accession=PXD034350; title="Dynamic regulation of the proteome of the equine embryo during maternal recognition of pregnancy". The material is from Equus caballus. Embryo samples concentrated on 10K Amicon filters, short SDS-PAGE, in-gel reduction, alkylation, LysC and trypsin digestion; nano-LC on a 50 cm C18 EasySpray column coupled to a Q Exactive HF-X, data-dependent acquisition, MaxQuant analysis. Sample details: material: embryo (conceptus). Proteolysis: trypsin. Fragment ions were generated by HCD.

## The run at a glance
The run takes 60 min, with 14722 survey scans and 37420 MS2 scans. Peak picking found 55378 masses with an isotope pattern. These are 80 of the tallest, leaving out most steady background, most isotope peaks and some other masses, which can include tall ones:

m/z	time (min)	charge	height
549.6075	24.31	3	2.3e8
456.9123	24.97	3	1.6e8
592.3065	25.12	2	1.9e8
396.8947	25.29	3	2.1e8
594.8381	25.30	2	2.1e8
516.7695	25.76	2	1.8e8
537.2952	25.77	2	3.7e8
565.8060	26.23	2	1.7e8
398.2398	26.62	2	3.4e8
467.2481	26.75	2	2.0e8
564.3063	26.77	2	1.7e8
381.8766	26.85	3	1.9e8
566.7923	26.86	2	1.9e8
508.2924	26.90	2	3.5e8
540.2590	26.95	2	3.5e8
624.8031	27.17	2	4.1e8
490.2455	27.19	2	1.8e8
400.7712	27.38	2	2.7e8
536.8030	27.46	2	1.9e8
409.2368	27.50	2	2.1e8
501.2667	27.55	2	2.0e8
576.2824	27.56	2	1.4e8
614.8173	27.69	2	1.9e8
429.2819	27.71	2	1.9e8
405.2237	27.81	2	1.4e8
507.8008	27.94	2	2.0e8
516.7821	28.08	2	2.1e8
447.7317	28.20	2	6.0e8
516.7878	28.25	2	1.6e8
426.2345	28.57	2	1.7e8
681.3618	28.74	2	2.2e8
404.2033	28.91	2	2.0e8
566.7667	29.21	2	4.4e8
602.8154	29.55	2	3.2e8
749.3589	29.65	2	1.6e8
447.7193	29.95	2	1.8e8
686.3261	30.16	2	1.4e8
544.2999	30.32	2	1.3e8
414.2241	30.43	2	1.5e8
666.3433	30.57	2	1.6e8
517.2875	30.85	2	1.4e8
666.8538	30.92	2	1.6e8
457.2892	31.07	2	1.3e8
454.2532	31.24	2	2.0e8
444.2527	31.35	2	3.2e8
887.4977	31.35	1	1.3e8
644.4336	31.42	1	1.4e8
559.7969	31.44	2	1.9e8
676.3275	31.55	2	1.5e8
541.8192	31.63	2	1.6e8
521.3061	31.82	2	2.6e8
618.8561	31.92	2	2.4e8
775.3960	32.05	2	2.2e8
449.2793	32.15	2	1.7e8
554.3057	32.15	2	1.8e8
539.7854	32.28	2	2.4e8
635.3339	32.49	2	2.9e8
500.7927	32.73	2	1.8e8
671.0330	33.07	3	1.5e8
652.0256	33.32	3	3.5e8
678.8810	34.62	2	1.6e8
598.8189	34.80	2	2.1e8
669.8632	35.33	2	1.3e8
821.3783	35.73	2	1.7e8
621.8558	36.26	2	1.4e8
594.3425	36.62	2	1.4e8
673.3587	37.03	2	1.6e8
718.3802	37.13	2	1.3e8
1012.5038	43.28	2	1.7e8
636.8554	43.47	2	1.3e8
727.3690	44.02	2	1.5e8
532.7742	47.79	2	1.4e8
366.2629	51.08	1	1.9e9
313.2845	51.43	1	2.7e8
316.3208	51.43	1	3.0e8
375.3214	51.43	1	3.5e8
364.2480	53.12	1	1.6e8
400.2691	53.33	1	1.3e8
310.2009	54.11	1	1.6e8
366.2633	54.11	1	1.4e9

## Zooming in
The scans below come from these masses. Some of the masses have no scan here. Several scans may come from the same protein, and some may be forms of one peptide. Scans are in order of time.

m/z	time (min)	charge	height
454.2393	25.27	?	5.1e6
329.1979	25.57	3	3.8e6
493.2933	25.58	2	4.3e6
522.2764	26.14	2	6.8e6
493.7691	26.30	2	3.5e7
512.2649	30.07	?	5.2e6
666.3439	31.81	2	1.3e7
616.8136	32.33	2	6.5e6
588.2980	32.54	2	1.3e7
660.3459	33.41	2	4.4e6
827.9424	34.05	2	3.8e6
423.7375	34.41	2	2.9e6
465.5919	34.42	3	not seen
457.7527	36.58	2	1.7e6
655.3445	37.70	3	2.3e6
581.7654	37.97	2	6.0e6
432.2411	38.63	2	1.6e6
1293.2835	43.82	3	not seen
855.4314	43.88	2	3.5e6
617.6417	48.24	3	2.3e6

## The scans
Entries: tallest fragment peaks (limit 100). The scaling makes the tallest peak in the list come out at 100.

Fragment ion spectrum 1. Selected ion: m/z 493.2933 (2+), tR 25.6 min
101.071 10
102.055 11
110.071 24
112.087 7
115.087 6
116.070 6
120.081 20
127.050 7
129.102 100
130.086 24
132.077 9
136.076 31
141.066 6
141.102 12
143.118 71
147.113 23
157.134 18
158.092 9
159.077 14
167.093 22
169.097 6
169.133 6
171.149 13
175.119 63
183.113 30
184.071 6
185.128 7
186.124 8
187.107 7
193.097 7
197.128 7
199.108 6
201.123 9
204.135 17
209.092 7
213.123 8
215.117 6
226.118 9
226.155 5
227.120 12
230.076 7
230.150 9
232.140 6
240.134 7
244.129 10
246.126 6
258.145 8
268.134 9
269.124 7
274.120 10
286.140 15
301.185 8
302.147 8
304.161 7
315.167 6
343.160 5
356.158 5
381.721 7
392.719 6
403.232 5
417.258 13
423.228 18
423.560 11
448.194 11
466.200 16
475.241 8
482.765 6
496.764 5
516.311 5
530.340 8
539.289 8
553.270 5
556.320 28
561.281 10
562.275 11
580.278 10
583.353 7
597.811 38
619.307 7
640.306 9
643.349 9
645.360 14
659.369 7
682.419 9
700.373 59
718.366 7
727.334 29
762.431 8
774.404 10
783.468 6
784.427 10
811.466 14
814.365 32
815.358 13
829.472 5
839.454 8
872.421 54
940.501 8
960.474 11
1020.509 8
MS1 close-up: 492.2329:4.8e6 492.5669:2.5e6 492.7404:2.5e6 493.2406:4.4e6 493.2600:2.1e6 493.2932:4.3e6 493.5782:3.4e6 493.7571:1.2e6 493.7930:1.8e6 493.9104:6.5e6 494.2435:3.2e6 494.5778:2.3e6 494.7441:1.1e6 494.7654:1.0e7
Top candidate: ALREIVER (very likely, 90%)
Protein: Cell cycle associated protein 1 (CAPRIN1, A0A5F5PSJ5)
Peak labels:
m/z 175.119: y(1)
m/z 304.161: y(2)
m/z 403.232: y(3)
m/z 516.311: y(4)
m/z 645.360: y(5)
m/z 185.128: b(2)
m/z 583.353: b(5)
m/z 682.419: b(6)
m/z 811.466: b(7)
m/z 158.092: y(1)-NH3
m/z 784.427: y(6)-NH3
m/z 392.719: y(6)-NH3++
m/z 157.134: a(2)
m/z 783.468: a(7)
m/z 102.055: imm. E
m/z 112.087: imm. R-NH3

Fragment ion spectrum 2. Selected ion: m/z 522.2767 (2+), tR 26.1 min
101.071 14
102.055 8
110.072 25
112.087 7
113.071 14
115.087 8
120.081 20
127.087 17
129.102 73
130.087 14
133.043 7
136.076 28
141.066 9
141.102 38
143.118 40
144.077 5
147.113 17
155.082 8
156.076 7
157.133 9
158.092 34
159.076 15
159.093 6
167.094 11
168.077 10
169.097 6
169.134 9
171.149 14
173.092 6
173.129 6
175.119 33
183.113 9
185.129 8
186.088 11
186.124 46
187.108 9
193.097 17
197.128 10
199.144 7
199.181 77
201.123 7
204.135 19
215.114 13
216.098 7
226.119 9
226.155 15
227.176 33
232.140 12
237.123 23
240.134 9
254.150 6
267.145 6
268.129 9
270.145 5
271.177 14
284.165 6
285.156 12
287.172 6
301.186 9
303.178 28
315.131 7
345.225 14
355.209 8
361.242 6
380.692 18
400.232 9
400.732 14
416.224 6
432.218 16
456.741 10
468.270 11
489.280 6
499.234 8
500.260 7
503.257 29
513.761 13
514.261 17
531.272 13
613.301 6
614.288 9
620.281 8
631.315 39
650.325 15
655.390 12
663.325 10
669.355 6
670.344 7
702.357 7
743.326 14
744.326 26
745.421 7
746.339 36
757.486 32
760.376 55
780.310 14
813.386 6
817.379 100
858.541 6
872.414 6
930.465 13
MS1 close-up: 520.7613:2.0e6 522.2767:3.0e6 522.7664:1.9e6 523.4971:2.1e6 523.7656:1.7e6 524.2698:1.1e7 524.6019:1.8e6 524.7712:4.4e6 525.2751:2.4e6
Top candidate: LLADQAE(cam)AR (long shot, 30%); else none of these (likely, 70%)
Protein: Ribosomal protein L19 (RPL19, A0A9L0T8M5), if the peptide is right
Peak labels:
m/z 175.119: y(1)
m/z 432.218: y(3)
m/z 503.257: y(4)
m/z 631.315: y(5)
m/z 746.339: y(6)
m/z 817.379: y(7)
m/z 930.465: y(8)
m/z 227.176: b(2)
m/z 158.092: y(1)-NH3
m/z 613.301: y(5)-H2O
m/z 614.288: y(5)-NH3
m/z 199.181: a(2)
m/z 513.761: precursor-NH3++
m/z 315.131: internal ADQ
m/z 101.071: imm. Q
m/z 112.087: imm. R-NH3
m/z 514.261: precursor-NH3++ M+1

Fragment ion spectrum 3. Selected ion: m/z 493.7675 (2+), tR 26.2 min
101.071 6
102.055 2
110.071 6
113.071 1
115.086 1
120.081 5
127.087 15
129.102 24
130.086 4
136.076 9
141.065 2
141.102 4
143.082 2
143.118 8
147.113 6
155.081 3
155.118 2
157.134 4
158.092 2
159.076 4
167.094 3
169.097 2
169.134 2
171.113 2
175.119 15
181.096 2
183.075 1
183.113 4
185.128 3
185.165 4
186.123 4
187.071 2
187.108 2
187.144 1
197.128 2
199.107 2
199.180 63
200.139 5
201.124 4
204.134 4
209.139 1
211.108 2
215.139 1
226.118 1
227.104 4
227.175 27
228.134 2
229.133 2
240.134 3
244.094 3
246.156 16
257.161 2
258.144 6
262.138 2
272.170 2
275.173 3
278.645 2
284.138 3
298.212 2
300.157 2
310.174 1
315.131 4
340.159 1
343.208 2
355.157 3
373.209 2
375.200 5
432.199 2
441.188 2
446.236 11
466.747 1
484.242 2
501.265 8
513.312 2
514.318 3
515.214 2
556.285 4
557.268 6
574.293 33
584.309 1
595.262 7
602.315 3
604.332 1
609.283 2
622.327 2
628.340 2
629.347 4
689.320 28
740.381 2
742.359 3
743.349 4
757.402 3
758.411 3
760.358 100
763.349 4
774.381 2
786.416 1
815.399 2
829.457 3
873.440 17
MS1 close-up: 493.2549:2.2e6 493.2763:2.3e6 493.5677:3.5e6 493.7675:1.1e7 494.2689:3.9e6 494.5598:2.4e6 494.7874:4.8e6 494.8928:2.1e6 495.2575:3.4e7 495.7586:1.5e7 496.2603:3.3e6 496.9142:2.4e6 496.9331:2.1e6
Top candidate: LLADQAEAR (near certain, 99%)
Protein: Ribosomal protein L19 (RPL19, A0A9L0T8M5)
Peak labels:
m/z 175.119: y(1)
m/z 246.156: y(2)
m/z 375.200: y(3)
m/z 446.236: y(4)
m/z 574.293: y(5)
m/z 689.320: y(6)
m/z 760.358: y(7)
m/z 873.440: y(8)
m/z 227.175: b(2)
m/z 298.212: b(3)
m/z 158.092: y(1)-NH3
m/z 229.133: y(2)-NH3
m/z 556.285: y(5)-H2O
m/z 557.268: y(5)-NH3
m/z 278.645: y(5)-H2O++
m/z 199.180: a(2)
m/z 157.134: internal LA-CO
m/z 159.076: internal AD-CO
m/z 185.128: internal LA
m/z 187.071: internal AD
m/z 244.094: internal DQ
m/z 300.157: internal LAD
m/z 315.131: internal ADQ
m/z 101.071: imm. Q
m/z 102.055: imm. E

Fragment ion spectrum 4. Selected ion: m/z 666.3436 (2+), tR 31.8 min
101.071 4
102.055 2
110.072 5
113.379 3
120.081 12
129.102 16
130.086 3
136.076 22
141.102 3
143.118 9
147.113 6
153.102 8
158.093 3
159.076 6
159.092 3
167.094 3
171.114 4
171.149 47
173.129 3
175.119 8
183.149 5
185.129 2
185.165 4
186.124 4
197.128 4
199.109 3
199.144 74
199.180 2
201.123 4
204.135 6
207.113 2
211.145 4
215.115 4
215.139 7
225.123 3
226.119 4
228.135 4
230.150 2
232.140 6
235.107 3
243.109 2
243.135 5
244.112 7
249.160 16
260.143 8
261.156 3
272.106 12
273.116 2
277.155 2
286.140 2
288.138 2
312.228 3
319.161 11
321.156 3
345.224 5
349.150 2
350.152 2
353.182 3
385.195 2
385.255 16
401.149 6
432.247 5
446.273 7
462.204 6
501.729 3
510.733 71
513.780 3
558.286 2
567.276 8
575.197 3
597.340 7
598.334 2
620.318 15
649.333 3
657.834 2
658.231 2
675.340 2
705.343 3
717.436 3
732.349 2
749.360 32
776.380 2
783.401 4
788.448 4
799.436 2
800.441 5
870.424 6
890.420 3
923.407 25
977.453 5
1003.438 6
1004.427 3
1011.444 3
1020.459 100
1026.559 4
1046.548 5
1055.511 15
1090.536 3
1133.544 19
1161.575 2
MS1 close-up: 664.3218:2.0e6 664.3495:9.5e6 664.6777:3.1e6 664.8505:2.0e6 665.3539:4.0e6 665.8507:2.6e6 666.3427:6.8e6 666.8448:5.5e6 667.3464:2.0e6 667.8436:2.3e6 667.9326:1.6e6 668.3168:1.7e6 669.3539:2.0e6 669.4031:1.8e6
Top candidate: no peptide assigned

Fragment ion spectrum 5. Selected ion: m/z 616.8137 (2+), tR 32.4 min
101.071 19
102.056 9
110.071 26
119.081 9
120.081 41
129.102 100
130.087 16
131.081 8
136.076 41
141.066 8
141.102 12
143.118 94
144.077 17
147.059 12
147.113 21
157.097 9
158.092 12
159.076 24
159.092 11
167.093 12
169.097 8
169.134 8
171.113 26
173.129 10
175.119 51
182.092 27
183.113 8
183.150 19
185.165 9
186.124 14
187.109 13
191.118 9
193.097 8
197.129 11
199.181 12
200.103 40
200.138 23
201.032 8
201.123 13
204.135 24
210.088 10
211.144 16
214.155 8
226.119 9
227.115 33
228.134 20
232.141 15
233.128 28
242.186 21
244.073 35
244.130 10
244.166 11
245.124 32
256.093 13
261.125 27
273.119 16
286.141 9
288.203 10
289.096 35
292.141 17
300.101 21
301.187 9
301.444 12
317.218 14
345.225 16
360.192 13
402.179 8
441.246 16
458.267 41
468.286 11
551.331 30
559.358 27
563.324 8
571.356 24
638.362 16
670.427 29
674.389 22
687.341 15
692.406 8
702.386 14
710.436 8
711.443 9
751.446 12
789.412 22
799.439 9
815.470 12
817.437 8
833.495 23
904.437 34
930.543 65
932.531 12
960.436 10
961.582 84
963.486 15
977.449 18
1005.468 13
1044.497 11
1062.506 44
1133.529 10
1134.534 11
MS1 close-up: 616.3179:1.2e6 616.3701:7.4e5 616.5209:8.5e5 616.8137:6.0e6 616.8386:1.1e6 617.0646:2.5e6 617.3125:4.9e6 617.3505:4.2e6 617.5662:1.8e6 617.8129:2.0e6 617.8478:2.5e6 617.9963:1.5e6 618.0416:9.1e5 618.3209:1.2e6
Top candidate: unassigned

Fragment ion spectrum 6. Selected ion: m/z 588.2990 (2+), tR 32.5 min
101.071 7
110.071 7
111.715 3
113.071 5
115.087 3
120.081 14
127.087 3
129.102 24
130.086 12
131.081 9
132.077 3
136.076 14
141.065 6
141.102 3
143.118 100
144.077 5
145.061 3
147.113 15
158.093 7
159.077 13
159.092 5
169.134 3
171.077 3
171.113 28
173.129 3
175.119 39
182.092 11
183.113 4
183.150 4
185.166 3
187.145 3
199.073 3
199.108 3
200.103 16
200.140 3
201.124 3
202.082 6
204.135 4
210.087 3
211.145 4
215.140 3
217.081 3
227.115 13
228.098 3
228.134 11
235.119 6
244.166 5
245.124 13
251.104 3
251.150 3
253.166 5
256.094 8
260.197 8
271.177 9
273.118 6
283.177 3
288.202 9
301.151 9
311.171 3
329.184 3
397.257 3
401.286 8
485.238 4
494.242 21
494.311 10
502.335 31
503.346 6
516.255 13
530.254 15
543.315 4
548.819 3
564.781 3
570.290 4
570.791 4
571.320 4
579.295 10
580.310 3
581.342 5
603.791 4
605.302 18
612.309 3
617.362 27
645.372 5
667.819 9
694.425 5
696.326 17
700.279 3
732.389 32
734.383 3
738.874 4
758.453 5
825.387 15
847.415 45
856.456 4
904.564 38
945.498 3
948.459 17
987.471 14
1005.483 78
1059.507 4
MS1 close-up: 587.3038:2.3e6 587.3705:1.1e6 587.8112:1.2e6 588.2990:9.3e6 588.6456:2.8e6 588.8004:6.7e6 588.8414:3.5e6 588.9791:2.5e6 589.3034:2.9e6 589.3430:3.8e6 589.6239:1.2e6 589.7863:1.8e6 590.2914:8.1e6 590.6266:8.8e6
Top candidate: GLGTDDDTLIR (near certain, 99%)
Protein: Annexin (ANXA4, F6S9R7)
Peak labels:
m/z 175.119: y(1)
m/z 288.202: y(2)
m/z 401.286: y(3)
m/z 502.335: y(4)
m/z 617.362: y(5)
m/z 732.389: y(6)
m/z 847.415: y(7)
m/z 948.459: y(8)
m/z 1005.483: y(9)
m/z 171.113: b(2)
m/z 228.134: b(3)
m/z 329.184: b(4)
m/z 158.093: y(1)-NH3
m/z 271.177: y(2)-NH3
m/z 987.471: y(9)-H2O
m/z 494.242: y(9)-H2O++
m/z 311.171: b(4)-H2O
m/z 143.118: a(2)
m/z 200.140: a(3)
m/z 579.295: precursor-H2O++
m/z 131.081: internal GT-CO
m/z 141.065: internal GT-H2O
m/z 159.077: internal GT
m/z 187.145: internal TL-CO
m/z 199.073: internal TD-H2O
m/z 215.140: internal TL
m/z 217.081: internal TD

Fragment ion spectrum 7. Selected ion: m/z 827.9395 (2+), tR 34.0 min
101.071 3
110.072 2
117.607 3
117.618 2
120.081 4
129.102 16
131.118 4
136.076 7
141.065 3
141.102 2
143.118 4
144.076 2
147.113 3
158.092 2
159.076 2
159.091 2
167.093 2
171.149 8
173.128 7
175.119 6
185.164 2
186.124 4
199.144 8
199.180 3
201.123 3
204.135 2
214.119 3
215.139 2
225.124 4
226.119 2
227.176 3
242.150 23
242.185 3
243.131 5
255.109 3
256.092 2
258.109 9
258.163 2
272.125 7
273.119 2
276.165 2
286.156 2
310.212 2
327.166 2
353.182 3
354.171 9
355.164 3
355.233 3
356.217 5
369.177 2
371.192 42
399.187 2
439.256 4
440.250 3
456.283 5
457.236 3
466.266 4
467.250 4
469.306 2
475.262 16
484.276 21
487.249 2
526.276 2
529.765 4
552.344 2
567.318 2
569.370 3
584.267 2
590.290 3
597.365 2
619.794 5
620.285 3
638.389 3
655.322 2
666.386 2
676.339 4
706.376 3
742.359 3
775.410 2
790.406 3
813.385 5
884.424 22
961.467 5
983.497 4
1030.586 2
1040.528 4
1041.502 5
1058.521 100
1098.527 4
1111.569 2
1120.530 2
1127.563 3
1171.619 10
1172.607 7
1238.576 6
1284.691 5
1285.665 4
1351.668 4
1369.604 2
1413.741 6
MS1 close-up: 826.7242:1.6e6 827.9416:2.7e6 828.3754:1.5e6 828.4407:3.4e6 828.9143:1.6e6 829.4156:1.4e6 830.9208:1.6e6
Top candidate: IQELLPGNSIDAQTR (near certain, 99%)
Protein: Serpin B8 (SERPINB9, A0A9L0RGU0)
Peak labels:
m/z 175.119: y(1)
m/z 276.165: y(2)
m/z 475.262: y(4)
m/z 590.290: y(5)
m/z 790.406: y(7)
m/z 961.467: y(9)
m/z 1058.521: y(10)
m/z 529.765: y(10)++
m/z 1284.691: y(12)
m/z 1413.741: y(13)
m/z 242.150: b(2)
m/z 371.192: b(3)
m/z 484.276: b(4)
m/z 597.365: b(5)
m/z 158.092: y(1)-NH3
m/z 1041.502: y(10)-NH3
m/z 225.124: b(2)-NH3
m/z 353.182: b(3)-H2O
m/z 466.266: b(4)-H2O
m/z 467.250: b(4)-NH3
m/z 456.283: a(4)
m/z 173.128: internal SI-CO
m/z 199.180: internal LL-CO
m/z 201.123: internal SI
m/z 227.176: internal LL
m/z 258.109: internal QE
m/z 356.217: internal ELL
m/z 584.267: internal PGNSID
m/z 101.071: imm. Q

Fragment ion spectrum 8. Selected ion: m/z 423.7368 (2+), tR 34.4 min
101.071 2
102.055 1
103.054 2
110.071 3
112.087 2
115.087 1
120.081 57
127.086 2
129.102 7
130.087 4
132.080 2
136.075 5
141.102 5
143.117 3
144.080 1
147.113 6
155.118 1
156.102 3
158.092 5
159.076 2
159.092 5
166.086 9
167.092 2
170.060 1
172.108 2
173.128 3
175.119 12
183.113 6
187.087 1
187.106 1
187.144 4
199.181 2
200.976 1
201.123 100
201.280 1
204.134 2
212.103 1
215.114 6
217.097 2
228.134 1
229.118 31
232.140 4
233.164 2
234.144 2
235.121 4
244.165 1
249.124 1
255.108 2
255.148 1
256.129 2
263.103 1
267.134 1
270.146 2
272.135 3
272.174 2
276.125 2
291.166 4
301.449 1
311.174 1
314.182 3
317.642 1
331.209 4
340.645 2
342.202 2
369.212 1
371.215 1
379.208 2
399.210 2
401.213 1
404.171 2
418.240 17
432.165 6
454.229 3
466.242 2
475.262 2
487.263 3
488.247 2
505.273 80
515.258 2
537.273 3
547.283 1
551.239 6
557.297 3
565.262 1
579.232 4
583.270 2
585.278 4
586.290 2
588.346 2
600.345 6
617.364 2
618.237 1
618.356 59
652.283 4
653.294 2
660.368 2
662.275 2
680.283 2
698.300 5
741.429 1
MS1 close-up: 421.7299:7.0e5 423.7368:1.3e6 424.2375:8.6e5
Top candidate: DLLSSVGR (very likely, 95%)
Protein: Annexin (ANXA7, A0A5F5PP70)
Peak labels:
m/z 175.119: y(1)
m/z 232.140: y(2)
m/z 331.209: y(3)
m/z 418.240: y(4)
m/z 505.273: y(5)
m/z 618.356: y(6)
m/z 229.118: b(2)
m/z 342.202: b(3)
m/z 158.092: y(1)-NH3
m/z 215.114: y(2)-NH3
m/z 314.182: y(3)-NH3
m/z 401.213: y(4)-NH3
m/z 487.263: y(5)-H2O
m/z 488.247: y(5)-NH3
m/z 600.345: y(6)-H2O
m/z 201.123: a(2)
m/z 187.106: internal SV
m/z 112.087: imm. R-NH3

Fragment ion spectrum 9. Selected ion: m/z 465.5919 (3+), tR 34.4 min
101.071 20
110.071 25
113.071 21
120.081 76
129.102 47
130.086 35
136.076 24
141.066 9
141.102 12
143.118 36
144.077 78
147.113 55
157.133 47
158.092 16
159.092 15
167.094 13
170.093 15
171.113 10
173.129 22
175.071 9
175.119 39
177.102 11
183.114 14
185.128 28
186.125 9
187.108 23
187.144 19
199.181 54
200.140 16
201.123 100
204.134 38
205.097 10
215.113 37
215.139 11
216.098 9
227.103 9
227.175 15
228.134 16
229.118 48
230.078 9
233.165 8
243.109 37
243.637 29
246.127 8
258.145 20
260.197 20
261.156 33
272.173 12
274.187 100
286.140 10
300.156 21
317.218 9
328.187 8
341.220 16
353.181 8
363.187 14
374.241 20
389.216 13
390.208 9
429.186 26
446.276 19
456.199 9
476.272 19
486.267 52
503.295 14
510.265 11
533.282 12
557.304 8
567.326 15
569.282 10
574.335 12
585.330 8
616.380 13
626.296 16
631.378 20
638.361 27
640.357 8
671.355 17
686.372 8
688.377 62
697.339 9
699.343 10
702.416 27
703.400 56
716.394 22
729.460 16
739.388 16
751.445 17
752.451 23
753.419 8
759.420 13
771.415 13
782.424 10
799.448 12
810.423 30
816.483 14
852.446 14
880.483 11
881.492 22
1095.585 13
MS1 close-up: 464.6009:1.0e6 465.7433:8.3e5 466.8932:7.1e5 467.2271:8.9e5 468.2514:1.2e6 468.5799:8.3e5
Top candidate: GFGH(cam)IGIAVPDVR (likely, 65%); else (cam)-GFGHIGIAVPDVR (long shot, 10%); else none of these (long shot, 25%)
Too few site-determining ions to place the modification firmly.
Protein: Lactoylglutathione lyase (GLO1, A0A9L0SIU8), if the peptide is right
Peak labels for the first candidate:
m/z 175.119: y(1)
m/z 274.187: y(2)
m/z 389.216: y(3)
m/z 486.267: y(4)
m/z 243.637: y(4)++
m/z 585.330: y(5)
m/z 567.326: y(10)++
m/z 205.097: b(2)
m/z 456.199: b(4)
m/z 569.282: b(5)
m/z 739.388: b(7)
m/z 810.423: b(8)
m/z 158.092: y(1)-NH3
m/z 638.361: y(6)-H2O
m/z 751.445: y(7)-H2O
m/z 177.102: a(2)
m/z 341.220: internal GIAV
m/z 110.071: imm. H
m/z 120.081: imm. F

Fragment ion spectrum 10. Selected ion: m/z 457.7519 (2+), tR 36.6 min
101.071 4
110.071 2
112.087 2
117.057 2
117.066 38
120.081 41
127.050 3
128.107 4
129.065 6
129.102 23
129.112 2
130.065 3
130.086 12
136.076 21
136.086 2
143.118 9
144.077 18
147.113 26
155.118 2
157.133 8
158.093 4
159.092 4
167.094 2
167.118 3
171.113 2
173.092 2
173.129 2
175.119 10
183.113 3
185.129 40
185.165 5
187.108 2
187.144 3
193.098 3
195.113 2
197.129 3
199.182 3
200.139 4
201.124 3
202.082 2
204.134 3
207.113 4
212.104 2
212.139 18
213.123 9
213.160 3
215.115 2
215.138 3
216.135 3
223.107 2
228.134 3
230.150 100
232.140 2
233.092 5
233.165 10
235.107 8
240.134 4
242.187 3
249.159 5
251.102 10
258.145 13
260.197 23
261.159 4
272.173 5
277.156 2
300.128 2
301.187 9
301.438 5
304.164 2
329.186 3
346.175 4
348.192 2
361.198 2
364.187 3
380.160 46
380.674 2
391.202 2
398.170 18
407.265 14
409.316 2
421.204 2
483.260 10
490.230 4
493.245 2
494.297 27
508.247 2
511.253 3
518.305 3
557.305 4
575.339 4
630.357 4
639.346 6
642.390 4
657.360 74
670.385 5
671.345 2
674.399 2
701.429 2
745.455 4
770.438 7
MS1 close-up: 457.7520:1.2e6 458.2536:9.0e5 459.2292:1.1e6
Top candidate: (cam)-SLYSFIK (very likely, 85%); else none of these (long shot, 15%)
Protein: Annexin (ANXA4, F6S9R7)
Peak labels:
m/z 147.113: y(1)
m/z 260.197: y(2)
m/z 407.265: y(3)
m/z 494.297: y(4)
m/z 657.360: y(5)
m/z 329.186: y(5)++
m/z 770.438: y(6)
m/z 258.145: b(2)
m/z 421.204: b(3)
m/z 129.102: y(1)-H2O
m/z 130.086: y(1)-NH3
m/z 242.187: y(2)-H2O
m/z 639.346: y(5)-H2O
m/z 240.134: b(2)-H2O
m/z 490.230: b(4)-H2O
m/z 117.066: a(1)
m/z 230.150: a(2)
m/z 207.113: internal SF-CO
m/z 223.107: internal YS-CO
m/z 233.092: internal YS-H2O
m/z 233.165: internal FI-CO
m/z 235.107: internal SF
m/z 249.159: internal LY-CO
m/z 251.102: internal YS
m/z 261.159: internal FI
m/z 277.156: internal LY
m/z 346.175: internal LYS-H2O
m/z 348.192: internal SFI
m/z 364.187: internal LYS
m/z 380.160: internal YSF-H2O
m/z 398.170: internal YSF
m/z 511.253: internal LYSF
m/z 120.081: imm. F
m/z 136.076: imm. Y

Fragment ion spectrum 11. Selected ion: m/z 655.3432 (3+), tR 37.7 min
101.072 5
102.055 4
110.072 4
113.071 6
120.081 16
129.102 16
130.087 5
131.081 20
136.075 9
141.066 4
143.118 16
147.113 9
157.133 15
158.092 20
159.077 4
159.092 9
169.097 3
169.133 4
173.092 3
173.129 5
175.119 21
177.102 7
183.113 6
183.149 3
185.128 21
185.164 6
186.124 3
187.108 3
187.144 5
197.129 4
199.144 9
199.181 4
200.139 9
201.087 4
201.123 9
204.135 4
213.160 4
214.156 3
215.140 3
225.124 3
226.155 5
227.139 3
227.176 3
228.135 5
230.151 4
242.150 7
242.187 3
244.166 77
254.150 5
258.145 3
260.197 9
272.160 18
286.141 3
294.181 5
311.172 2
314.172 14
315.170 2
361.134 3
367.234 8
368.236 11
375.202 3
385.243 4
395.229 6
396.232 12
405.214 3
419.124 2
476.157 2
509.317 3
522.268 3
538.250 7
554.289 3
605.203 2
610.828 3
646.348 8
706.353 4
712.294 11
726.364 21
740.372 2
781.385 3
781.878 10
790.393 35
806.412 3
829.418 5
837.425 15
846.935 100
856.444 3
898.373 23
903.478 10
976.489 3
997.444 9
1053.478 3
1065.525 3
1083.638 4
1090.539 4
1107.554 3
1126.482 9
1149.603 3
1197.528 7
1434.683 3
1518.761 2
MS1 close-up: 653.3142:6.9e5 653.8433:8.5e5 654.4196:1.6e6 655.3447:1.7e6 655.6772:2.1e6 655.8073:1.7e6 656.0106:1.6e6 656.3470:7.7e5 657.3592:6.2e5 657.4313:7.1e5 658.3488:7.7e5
Top candidate: (cam)-TILQC(cam)ALNRPAFFAER (very likely, 85%); else none of these (long shot, 15%)
Protein: Annexin (ANXA7, A0A5F5PP70)
Peak labels:
m/z 175.119: y(1)
m/z 375.202: y(3)
m/z 522.268: y(4)
m/z 740.372: y(6)
m/z 837.425: y(7)
m/z 554.289: y(9)++
m/z 610.828: y(10)++
m/z 646.348: y(11)++
m/z 726.364: y(12)++
m/z 790.393: y(13)++
m/z 846.935: y(14)++
m/z 903.478: y(15)++
m/z 159.077: b(1)
m/z 272.160: b(2)
m/z 385.243: b(3)
m/z 158.092: y(1)-NH3
m/z 1090.539: y(9)-NH3
m/z 1434.683: y(12)-NH3
m/z 781.385: y(13)-H2O++
m/z 781.878: y(13)-NH3++
m/z 254.150: b(2)-H2O
m/z 367.234: b(3)-H2O
m/z 131.081: a(1)
m/z 244.166: a(2)
m/z 157.133: internal AL-CO
m/z 169.097: internal PA
m/z 173.092: internal AE-CO
m/z 185.128: internal AL
m/z 199.181: internal IL-CO
m/z 200.139: internal LN-CO
m/z 201.087: internal AE
m/z 214.156: internal LQ-CO
m/z 227.176: internal IL
m/z 228.135: internal LN
m/z 242.150: internal LQ
m/z 101.072: imm. Q
m/z 102.055: imm. E
m/z 120.081: imm. F

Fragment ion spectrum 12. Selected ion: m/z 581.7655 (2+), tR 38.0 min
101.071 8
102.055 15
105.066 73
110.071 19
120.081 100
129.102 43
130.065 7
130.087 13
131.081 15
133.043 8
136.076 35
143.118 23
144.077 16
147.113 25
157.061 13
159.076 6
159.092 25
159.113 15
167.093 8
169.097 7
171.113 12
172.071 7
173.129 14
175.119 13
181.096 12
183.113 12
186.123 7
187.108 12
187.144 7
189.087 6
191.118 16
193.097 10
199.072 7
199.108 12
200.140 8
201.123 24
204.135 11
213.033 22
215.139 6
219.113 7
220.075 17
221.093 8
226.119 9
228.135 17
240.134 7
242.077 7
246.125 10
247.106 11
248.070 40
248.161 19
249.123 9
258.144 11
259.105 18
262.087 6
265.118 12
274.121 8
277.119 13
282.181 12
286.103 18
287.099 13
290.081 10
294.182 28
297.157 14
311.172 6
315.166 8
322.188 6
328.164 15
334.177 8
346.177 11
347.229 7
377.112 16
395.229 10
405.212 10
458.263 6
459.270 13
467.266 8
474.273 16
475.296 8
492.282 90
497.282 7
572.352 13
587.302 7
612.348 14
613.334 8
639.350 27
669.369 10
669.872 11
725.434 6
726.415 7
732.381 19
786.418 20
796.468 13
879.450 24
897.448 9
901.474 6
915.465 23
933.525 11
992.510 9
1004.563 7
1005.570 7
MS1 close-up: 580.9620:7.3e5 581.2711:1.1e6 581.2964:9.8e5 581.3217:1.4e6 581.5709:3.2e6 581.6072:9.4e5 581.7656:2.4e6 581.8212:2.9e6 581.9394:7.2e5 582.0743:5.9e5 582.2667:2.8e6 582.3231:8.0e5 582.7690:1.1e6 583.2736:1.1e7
Top candidate: SC(cam)EFFPTFK (near certain, 99%)
Protein: Serpin B8 (SERPINB9, A0A9L0RGU0)
Peak labels:
m/z 147.113: y(1)
m/z 294.182: y(2)
m/z 395.229: y(3)
m/z 492.282: y(4)
m/z 639.350: y(5)
m/z 786.418: y(6)
m/z 915.465: y(7)
m/z 248.070: b(2)
m/z 377.112: b(3)
m/z 129.102: y(1)-H2O
m/z 130.087: y(1)-NH3
m/z 474.273: y(4)-H2O
m/z 311.172: y(5)-H2O++
m/z 897.448: y(7)-H2O
m/z 220.075: a(2)
m/z 328.164: internal FPT-H2O
m/z 346.177: internal FPT
m/z 102.055: imm. E
m/z 120.081: imm. F
m/z 133.043: imm. C(cam)
Likely interfering peptide: ISVAGVTSGNVGYLAHAIHQVTK, charge 4, m/z 581.32; its peaks: b(2) 201.123, y(2) 248.161, y(3) 347.229, y(5) 612.348, y(6) 725.434, y(7) 796.468, y(8) 933.525, y(9) 1004.563

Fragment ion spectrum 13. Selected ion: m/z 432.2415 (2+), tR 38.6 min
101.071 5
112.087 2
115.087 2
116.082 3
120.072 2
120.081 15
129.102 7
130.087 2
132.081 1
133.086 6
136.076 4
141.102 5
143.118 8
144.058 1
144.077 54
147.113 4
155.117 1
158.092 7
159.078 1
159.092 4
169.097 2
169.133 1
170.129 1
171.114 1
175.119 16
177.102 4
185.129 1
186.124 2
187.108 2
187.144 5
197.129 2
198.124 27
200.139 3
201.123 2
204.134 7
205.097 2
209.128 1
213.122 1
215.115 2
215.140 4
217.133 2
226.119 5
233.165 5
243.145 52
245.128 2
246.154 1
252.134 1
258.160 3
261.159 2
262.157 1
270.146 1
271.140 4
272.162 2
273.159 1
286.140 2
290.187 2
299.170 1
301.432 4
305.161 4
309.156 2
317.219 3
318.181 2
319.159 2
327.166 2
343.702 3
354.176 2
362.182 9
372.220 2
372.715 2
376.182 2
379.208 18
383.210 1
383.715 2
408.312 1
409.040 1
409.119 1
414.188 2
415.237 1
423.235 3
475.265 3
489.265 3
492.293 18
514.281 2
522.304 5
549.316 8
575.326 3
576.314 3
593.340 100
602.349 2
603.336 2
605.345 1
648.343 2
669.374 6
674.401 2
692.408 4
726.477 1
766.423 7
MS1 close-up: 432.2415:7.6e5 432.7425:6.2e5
Top candidate: no peptide assigned

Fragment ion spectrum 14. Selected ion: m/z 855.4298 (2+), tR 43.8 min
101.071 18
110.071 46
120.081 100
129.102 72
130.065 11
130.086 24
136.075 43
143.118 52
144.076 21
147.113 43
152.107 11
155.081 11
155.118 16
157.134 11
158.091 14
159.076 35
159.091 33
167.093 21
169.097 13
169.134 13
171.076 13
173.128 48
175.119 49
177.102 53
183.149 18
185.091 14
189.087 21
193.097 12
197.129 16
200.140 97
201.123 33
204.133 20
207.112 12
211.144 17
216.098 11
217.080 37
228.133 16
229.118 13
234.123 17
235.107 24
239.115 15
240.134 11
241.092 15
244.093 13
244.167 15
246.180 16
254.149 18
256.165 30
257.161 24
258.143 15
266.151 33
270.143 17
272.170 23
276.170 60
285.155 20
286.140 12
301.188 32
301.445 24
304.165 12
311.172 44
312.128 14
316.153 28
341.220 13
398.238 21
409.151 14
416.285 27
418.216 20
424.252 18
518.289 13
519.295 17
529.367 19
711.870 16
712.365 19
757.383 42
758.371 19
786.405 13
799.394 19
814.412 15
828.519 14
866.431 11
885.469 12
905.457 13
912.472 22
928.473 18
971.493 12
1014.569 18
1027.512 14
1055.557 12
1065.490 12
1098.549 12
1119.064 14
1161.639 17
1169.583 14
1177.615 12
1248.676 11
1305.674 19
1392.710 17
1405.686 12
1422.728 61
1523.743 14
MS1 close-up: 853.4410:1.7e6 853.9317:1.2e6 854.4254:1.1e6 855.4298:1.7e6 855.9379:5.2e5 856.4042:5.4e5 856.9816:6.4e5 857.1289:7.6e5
Top candidate: SETSGSFE(cam)DALLGIVK (likely, 70%); else none of these (long shot, 30%)
Protein: Annexin (ANXA4, F6S9R7), if the peptide is right
Peak labels:
m/z 147.113: y(1)
m/z 246.180: y(2)
m/z 416.285: y(4)
m/z 529.367: y(5)
m/z 828.519: y(8)
m/z 1014.569: y(9)
m/z 1161.639: y(10)
m/z 1248.676: y(11)
m/z 1305.674: y(12)
m/z 1392.710: y(13)
m/z 217.080: b(2)
m/z 129.102: y(1)-H2O
m/z 130.086: y(1)-NH3
m/z 189.087: a(2)
m/z 120.081: imm. F

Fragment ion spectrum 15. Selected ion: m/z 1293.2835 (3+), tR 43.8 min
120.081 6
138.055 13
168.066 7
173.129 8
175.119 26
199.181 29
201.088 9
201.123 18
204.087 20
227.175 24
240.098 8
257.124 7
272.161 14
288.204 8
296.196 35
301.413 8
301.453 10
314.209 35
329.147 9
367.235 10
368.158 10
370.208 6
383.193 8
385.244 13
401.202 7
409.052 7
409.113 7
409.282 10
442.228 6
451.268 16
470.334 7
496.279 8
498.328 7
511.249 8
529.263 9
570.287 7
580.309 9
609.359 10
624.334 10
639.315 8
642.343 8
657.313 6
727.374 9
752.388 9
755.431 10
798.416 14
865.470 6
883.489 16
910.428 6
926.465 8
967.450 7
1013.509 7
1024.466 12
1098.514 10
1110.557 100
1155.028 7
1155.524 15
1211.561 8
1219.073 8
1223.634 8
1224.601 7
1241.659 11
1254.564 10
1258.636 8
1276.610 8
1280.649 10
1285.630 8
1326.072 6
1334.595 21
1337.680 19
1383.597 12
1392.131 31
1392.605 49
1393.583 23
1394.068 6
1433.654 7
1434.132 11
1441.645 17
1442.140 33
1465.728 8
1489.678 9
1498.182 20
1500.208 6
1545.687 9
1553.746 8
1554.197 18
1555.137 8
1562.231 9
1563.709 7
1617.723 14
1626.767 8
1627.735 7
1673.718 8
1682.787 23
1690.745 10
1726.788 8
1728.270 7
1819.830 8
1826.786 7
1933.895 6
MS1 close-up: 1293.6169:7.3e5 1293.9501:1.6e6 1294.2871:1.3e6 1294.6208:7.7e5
Top candidate: LLSLAEQQLVDC(cam)AQNFNNHGC(cam)QGGLPSQAFEYIR (near certain, 99%)
Protein: Pro-cathepsin H (A0A5F5PPS9)
Peak labels:
m/z 175.119: y(1)
m/z 288.204: y(2)
m/z 451.268: y(3)
m/z 580.309: y(4)
m/z 727.374: y(5)
m/z 798.416: y(6)
m/z 926.465: y(7)
m/z 1013.509: y(8)
m/z 1110.557: y(9)
m/z 1223.634: y(10)
m/z 1280.649: y(11)
m/z 1337.680: y(12)
m/z 1465.728: y(13)
m/z 1682.787: y(15)
m/z 1819.830: y(16)
m/z 910.428: y(16)++
m/z 1933.895: y(17)
m/z 967.450: y(17)++
m/z 1024.466: y(18)++
m/z 1155.028: y(20)++
m/z 1219.073: y(21)++
m/z 1254.564: y(22)++
m/z 1334.595: y(23)++
m/z 1392.131: y(24)++
m/z 1441.645: y(25)++
m/z 1498.182: y(26)++
m/z 1562.231: y(27)++
m/z 1690.745: y(29)++
m/z 227.175: b(2)
m/z 314.209: b(3)
m/z 498.328: b(5)
m/z 755.431: b(7)
m/z 883.489: b(8)
m/z 1098.514: b(19)++
m/z 1326.072: y(23)-NH3++
m/z 1383.597: y(24)-NH3++
m/z 1489.678: y(26)-NH3++
m/z 1617.723: y(28)-NH3++
m/z 296.196: b(3)-H2O
m/z 409.282: b(4)-H2O
m/z 609.359: b(6)-H2O
m/z 865.470: b(8)-H2O
m/z 199.181: a(2)
m/z 470.334: a(5)
m/z 173.129: internal LS-CO
m/z 201.088: internal AE
m/z 201.123: internal LS
m/z 257.124: internal QQ
m/z 272.161: internal SLA
m/z 329.147: internal AEQ
m/z 370.208: internal QQL
m/z 385.244: internal LSLA
m/z 401.202: internal SLAE
m/z 442.228: internal LAEQ
m/z 120.081: imm. F
m/z 1155.524: y(20)++ M+1
m/z 1442.140: y(25)++ M+1

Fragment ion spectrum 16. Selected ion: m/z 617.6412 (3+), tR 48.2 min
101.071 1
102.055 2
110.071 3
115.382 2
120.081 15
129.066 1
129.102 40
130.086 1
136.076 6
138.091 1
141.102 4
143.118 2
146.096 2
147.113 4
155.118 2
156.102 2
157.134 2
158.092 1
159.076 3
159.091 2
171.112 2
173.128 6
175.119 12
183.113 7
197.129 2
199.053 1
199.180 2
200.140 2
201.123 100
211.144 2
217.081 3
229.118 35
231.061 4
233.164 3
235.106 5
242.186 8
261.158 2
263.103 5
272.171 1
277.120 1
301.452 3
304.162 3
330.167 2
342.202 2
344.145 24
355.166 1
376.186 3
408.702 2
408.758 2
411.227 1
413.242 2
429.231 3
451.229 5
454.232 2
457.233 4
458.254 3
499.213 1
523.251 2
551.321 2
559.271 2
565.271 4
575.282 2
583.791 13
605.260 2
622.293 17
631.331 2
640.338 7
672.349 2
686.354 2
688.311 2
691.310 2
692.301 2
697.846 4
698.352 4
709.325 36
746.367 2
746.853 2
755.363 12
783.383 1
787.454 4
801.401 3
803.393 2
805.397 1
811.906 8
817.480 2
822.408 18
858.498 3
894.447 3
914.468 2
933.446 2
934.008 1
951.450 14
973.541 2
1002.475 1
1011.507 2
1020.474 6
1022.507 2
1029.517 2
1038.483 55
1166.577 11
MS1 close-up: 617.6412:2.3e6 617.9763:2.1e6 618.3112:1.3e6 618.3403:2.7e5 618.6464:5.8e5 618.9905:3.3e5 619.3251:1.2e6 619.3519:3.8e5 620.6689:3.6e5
Top candidate: DLIDDLKSELSGNFER (near certain, 99%)
Protein: Annexin (ANXA4, F6S9R7)
Peak labels:
m/z 175.119: y(1)
m/z 304.162: y(2)
m/z 451.229: y(3)
m/z 565.271: y(4)
m/z 622.293: y(5)
m/z 709.325: y(6)
m/z 355.166: y(6)++
m/z 822.408: y(7)
m/z 951.450: y(8)
m/z 1038.483: y(9)
m/z 1166.577: y(10)
m/z 583.791: y(10)++
m/z 640.338: y(11)++
m/z 697.846: y(12)++
m/z 755.363: y(13)++
m/z 811.906: y(14)++
m/z 229.118: b(2)
m/z 342.202: b(3)
m/z 457.233: b(4)
m/z 1029.517: b(9)
m/z 158.092: y(1)-NH3
m/z 691.310: y(6)-H2O
m/z 692.301: y(6)-NH3
m/z 933.446: y(8)-H2O
m/z 1020.474: y(9)-H2O
m/z 575.282: y(10)-NH3++
m/z 631.331: y(11)-H2O++
m/z 746.853: y(13)-NH3++
m/z 803.393: y(14)-NH3++
m/z 1011.507: b(9)-H2O
m/z 201.123: a(2)
m/z 429.231: a(4)
m/z 217.081: internal SE
m/z 231.061: internal DD
m/z 242.186: internal LK
m/z 277.120: internal FE
m/z 330.167: internal SEL
m/z 344.145: internal IDD
m/z 102.055: imm. E
m/z 120.081: imm. F
m/z 698.352: y(12)++ M+1

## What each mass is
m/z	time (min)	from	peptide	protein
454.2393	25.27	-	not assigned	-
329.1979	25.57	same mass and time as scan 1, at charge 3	ALREIVER	CAPRIN1
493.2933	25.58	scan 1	ALREIVER	CAPRIN1
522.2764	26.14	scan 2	LLADQAE(cam)AR (only a guess)	RPL19, if the peptide is right
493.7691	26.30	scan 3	LLADQAEAR	RPL19
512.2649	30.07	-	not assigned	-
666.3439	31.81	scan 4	not assigned	-
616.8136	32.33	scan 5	not assigned	-
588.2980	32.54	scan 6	GLGTDDDTLIR	ANXA4
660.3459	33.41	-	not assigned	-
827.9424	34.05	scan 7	IQELLPGNSIDAQTR	SERPINB9
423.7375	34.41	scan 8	DLLSSVGR	ANXA7
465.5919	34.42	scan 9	GFGH(cam)IGIAVPDVR (uncertain)	GLO1, if the peptide is right
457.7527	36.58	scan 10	(cam)-SLYSFIK	ANXA4
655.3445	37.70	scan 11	(cam)-TILQC(cam)ALNRPAFFAER	ANXA7
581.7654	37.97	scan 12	SC(cam)EFFPTFK	SERPINB9
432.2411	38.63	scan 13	not assigned	-
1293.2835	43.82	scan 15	LLSLAEQQLVDC(cam)AQNFNNHGC(cam)QGGLPSQAFEYIR	Pro-cathepsin H (A0A5F5PPS9)
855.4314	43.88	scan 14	SETSGSFE(cam)DALLGIVK (uncertain)	ANXA4, if the peptide is right
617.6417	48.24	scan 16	DLIDDLKSELSGNFER	ANXA4

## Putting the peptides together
- Scans 6, 10 and 16: 3 peptides of Annexin (ANXA4, F6S9R7). These scans cover residues 65-80, 262-272 and 296-302 of its 321 residues. Scan 14 may belong here too.
- Scans 7 and 12: 2 peptides of Serpin B8 (SERPINB9, A0A9L0RGU0). These scans cover residues 103-111 and 150-164 of its 381 residues.
- Scans 8 and 11: 2 peptides of Annexin (ANXA7, A0A5F5PP70). These scans cover residues 390-397 and 409-424 of its 488 residues.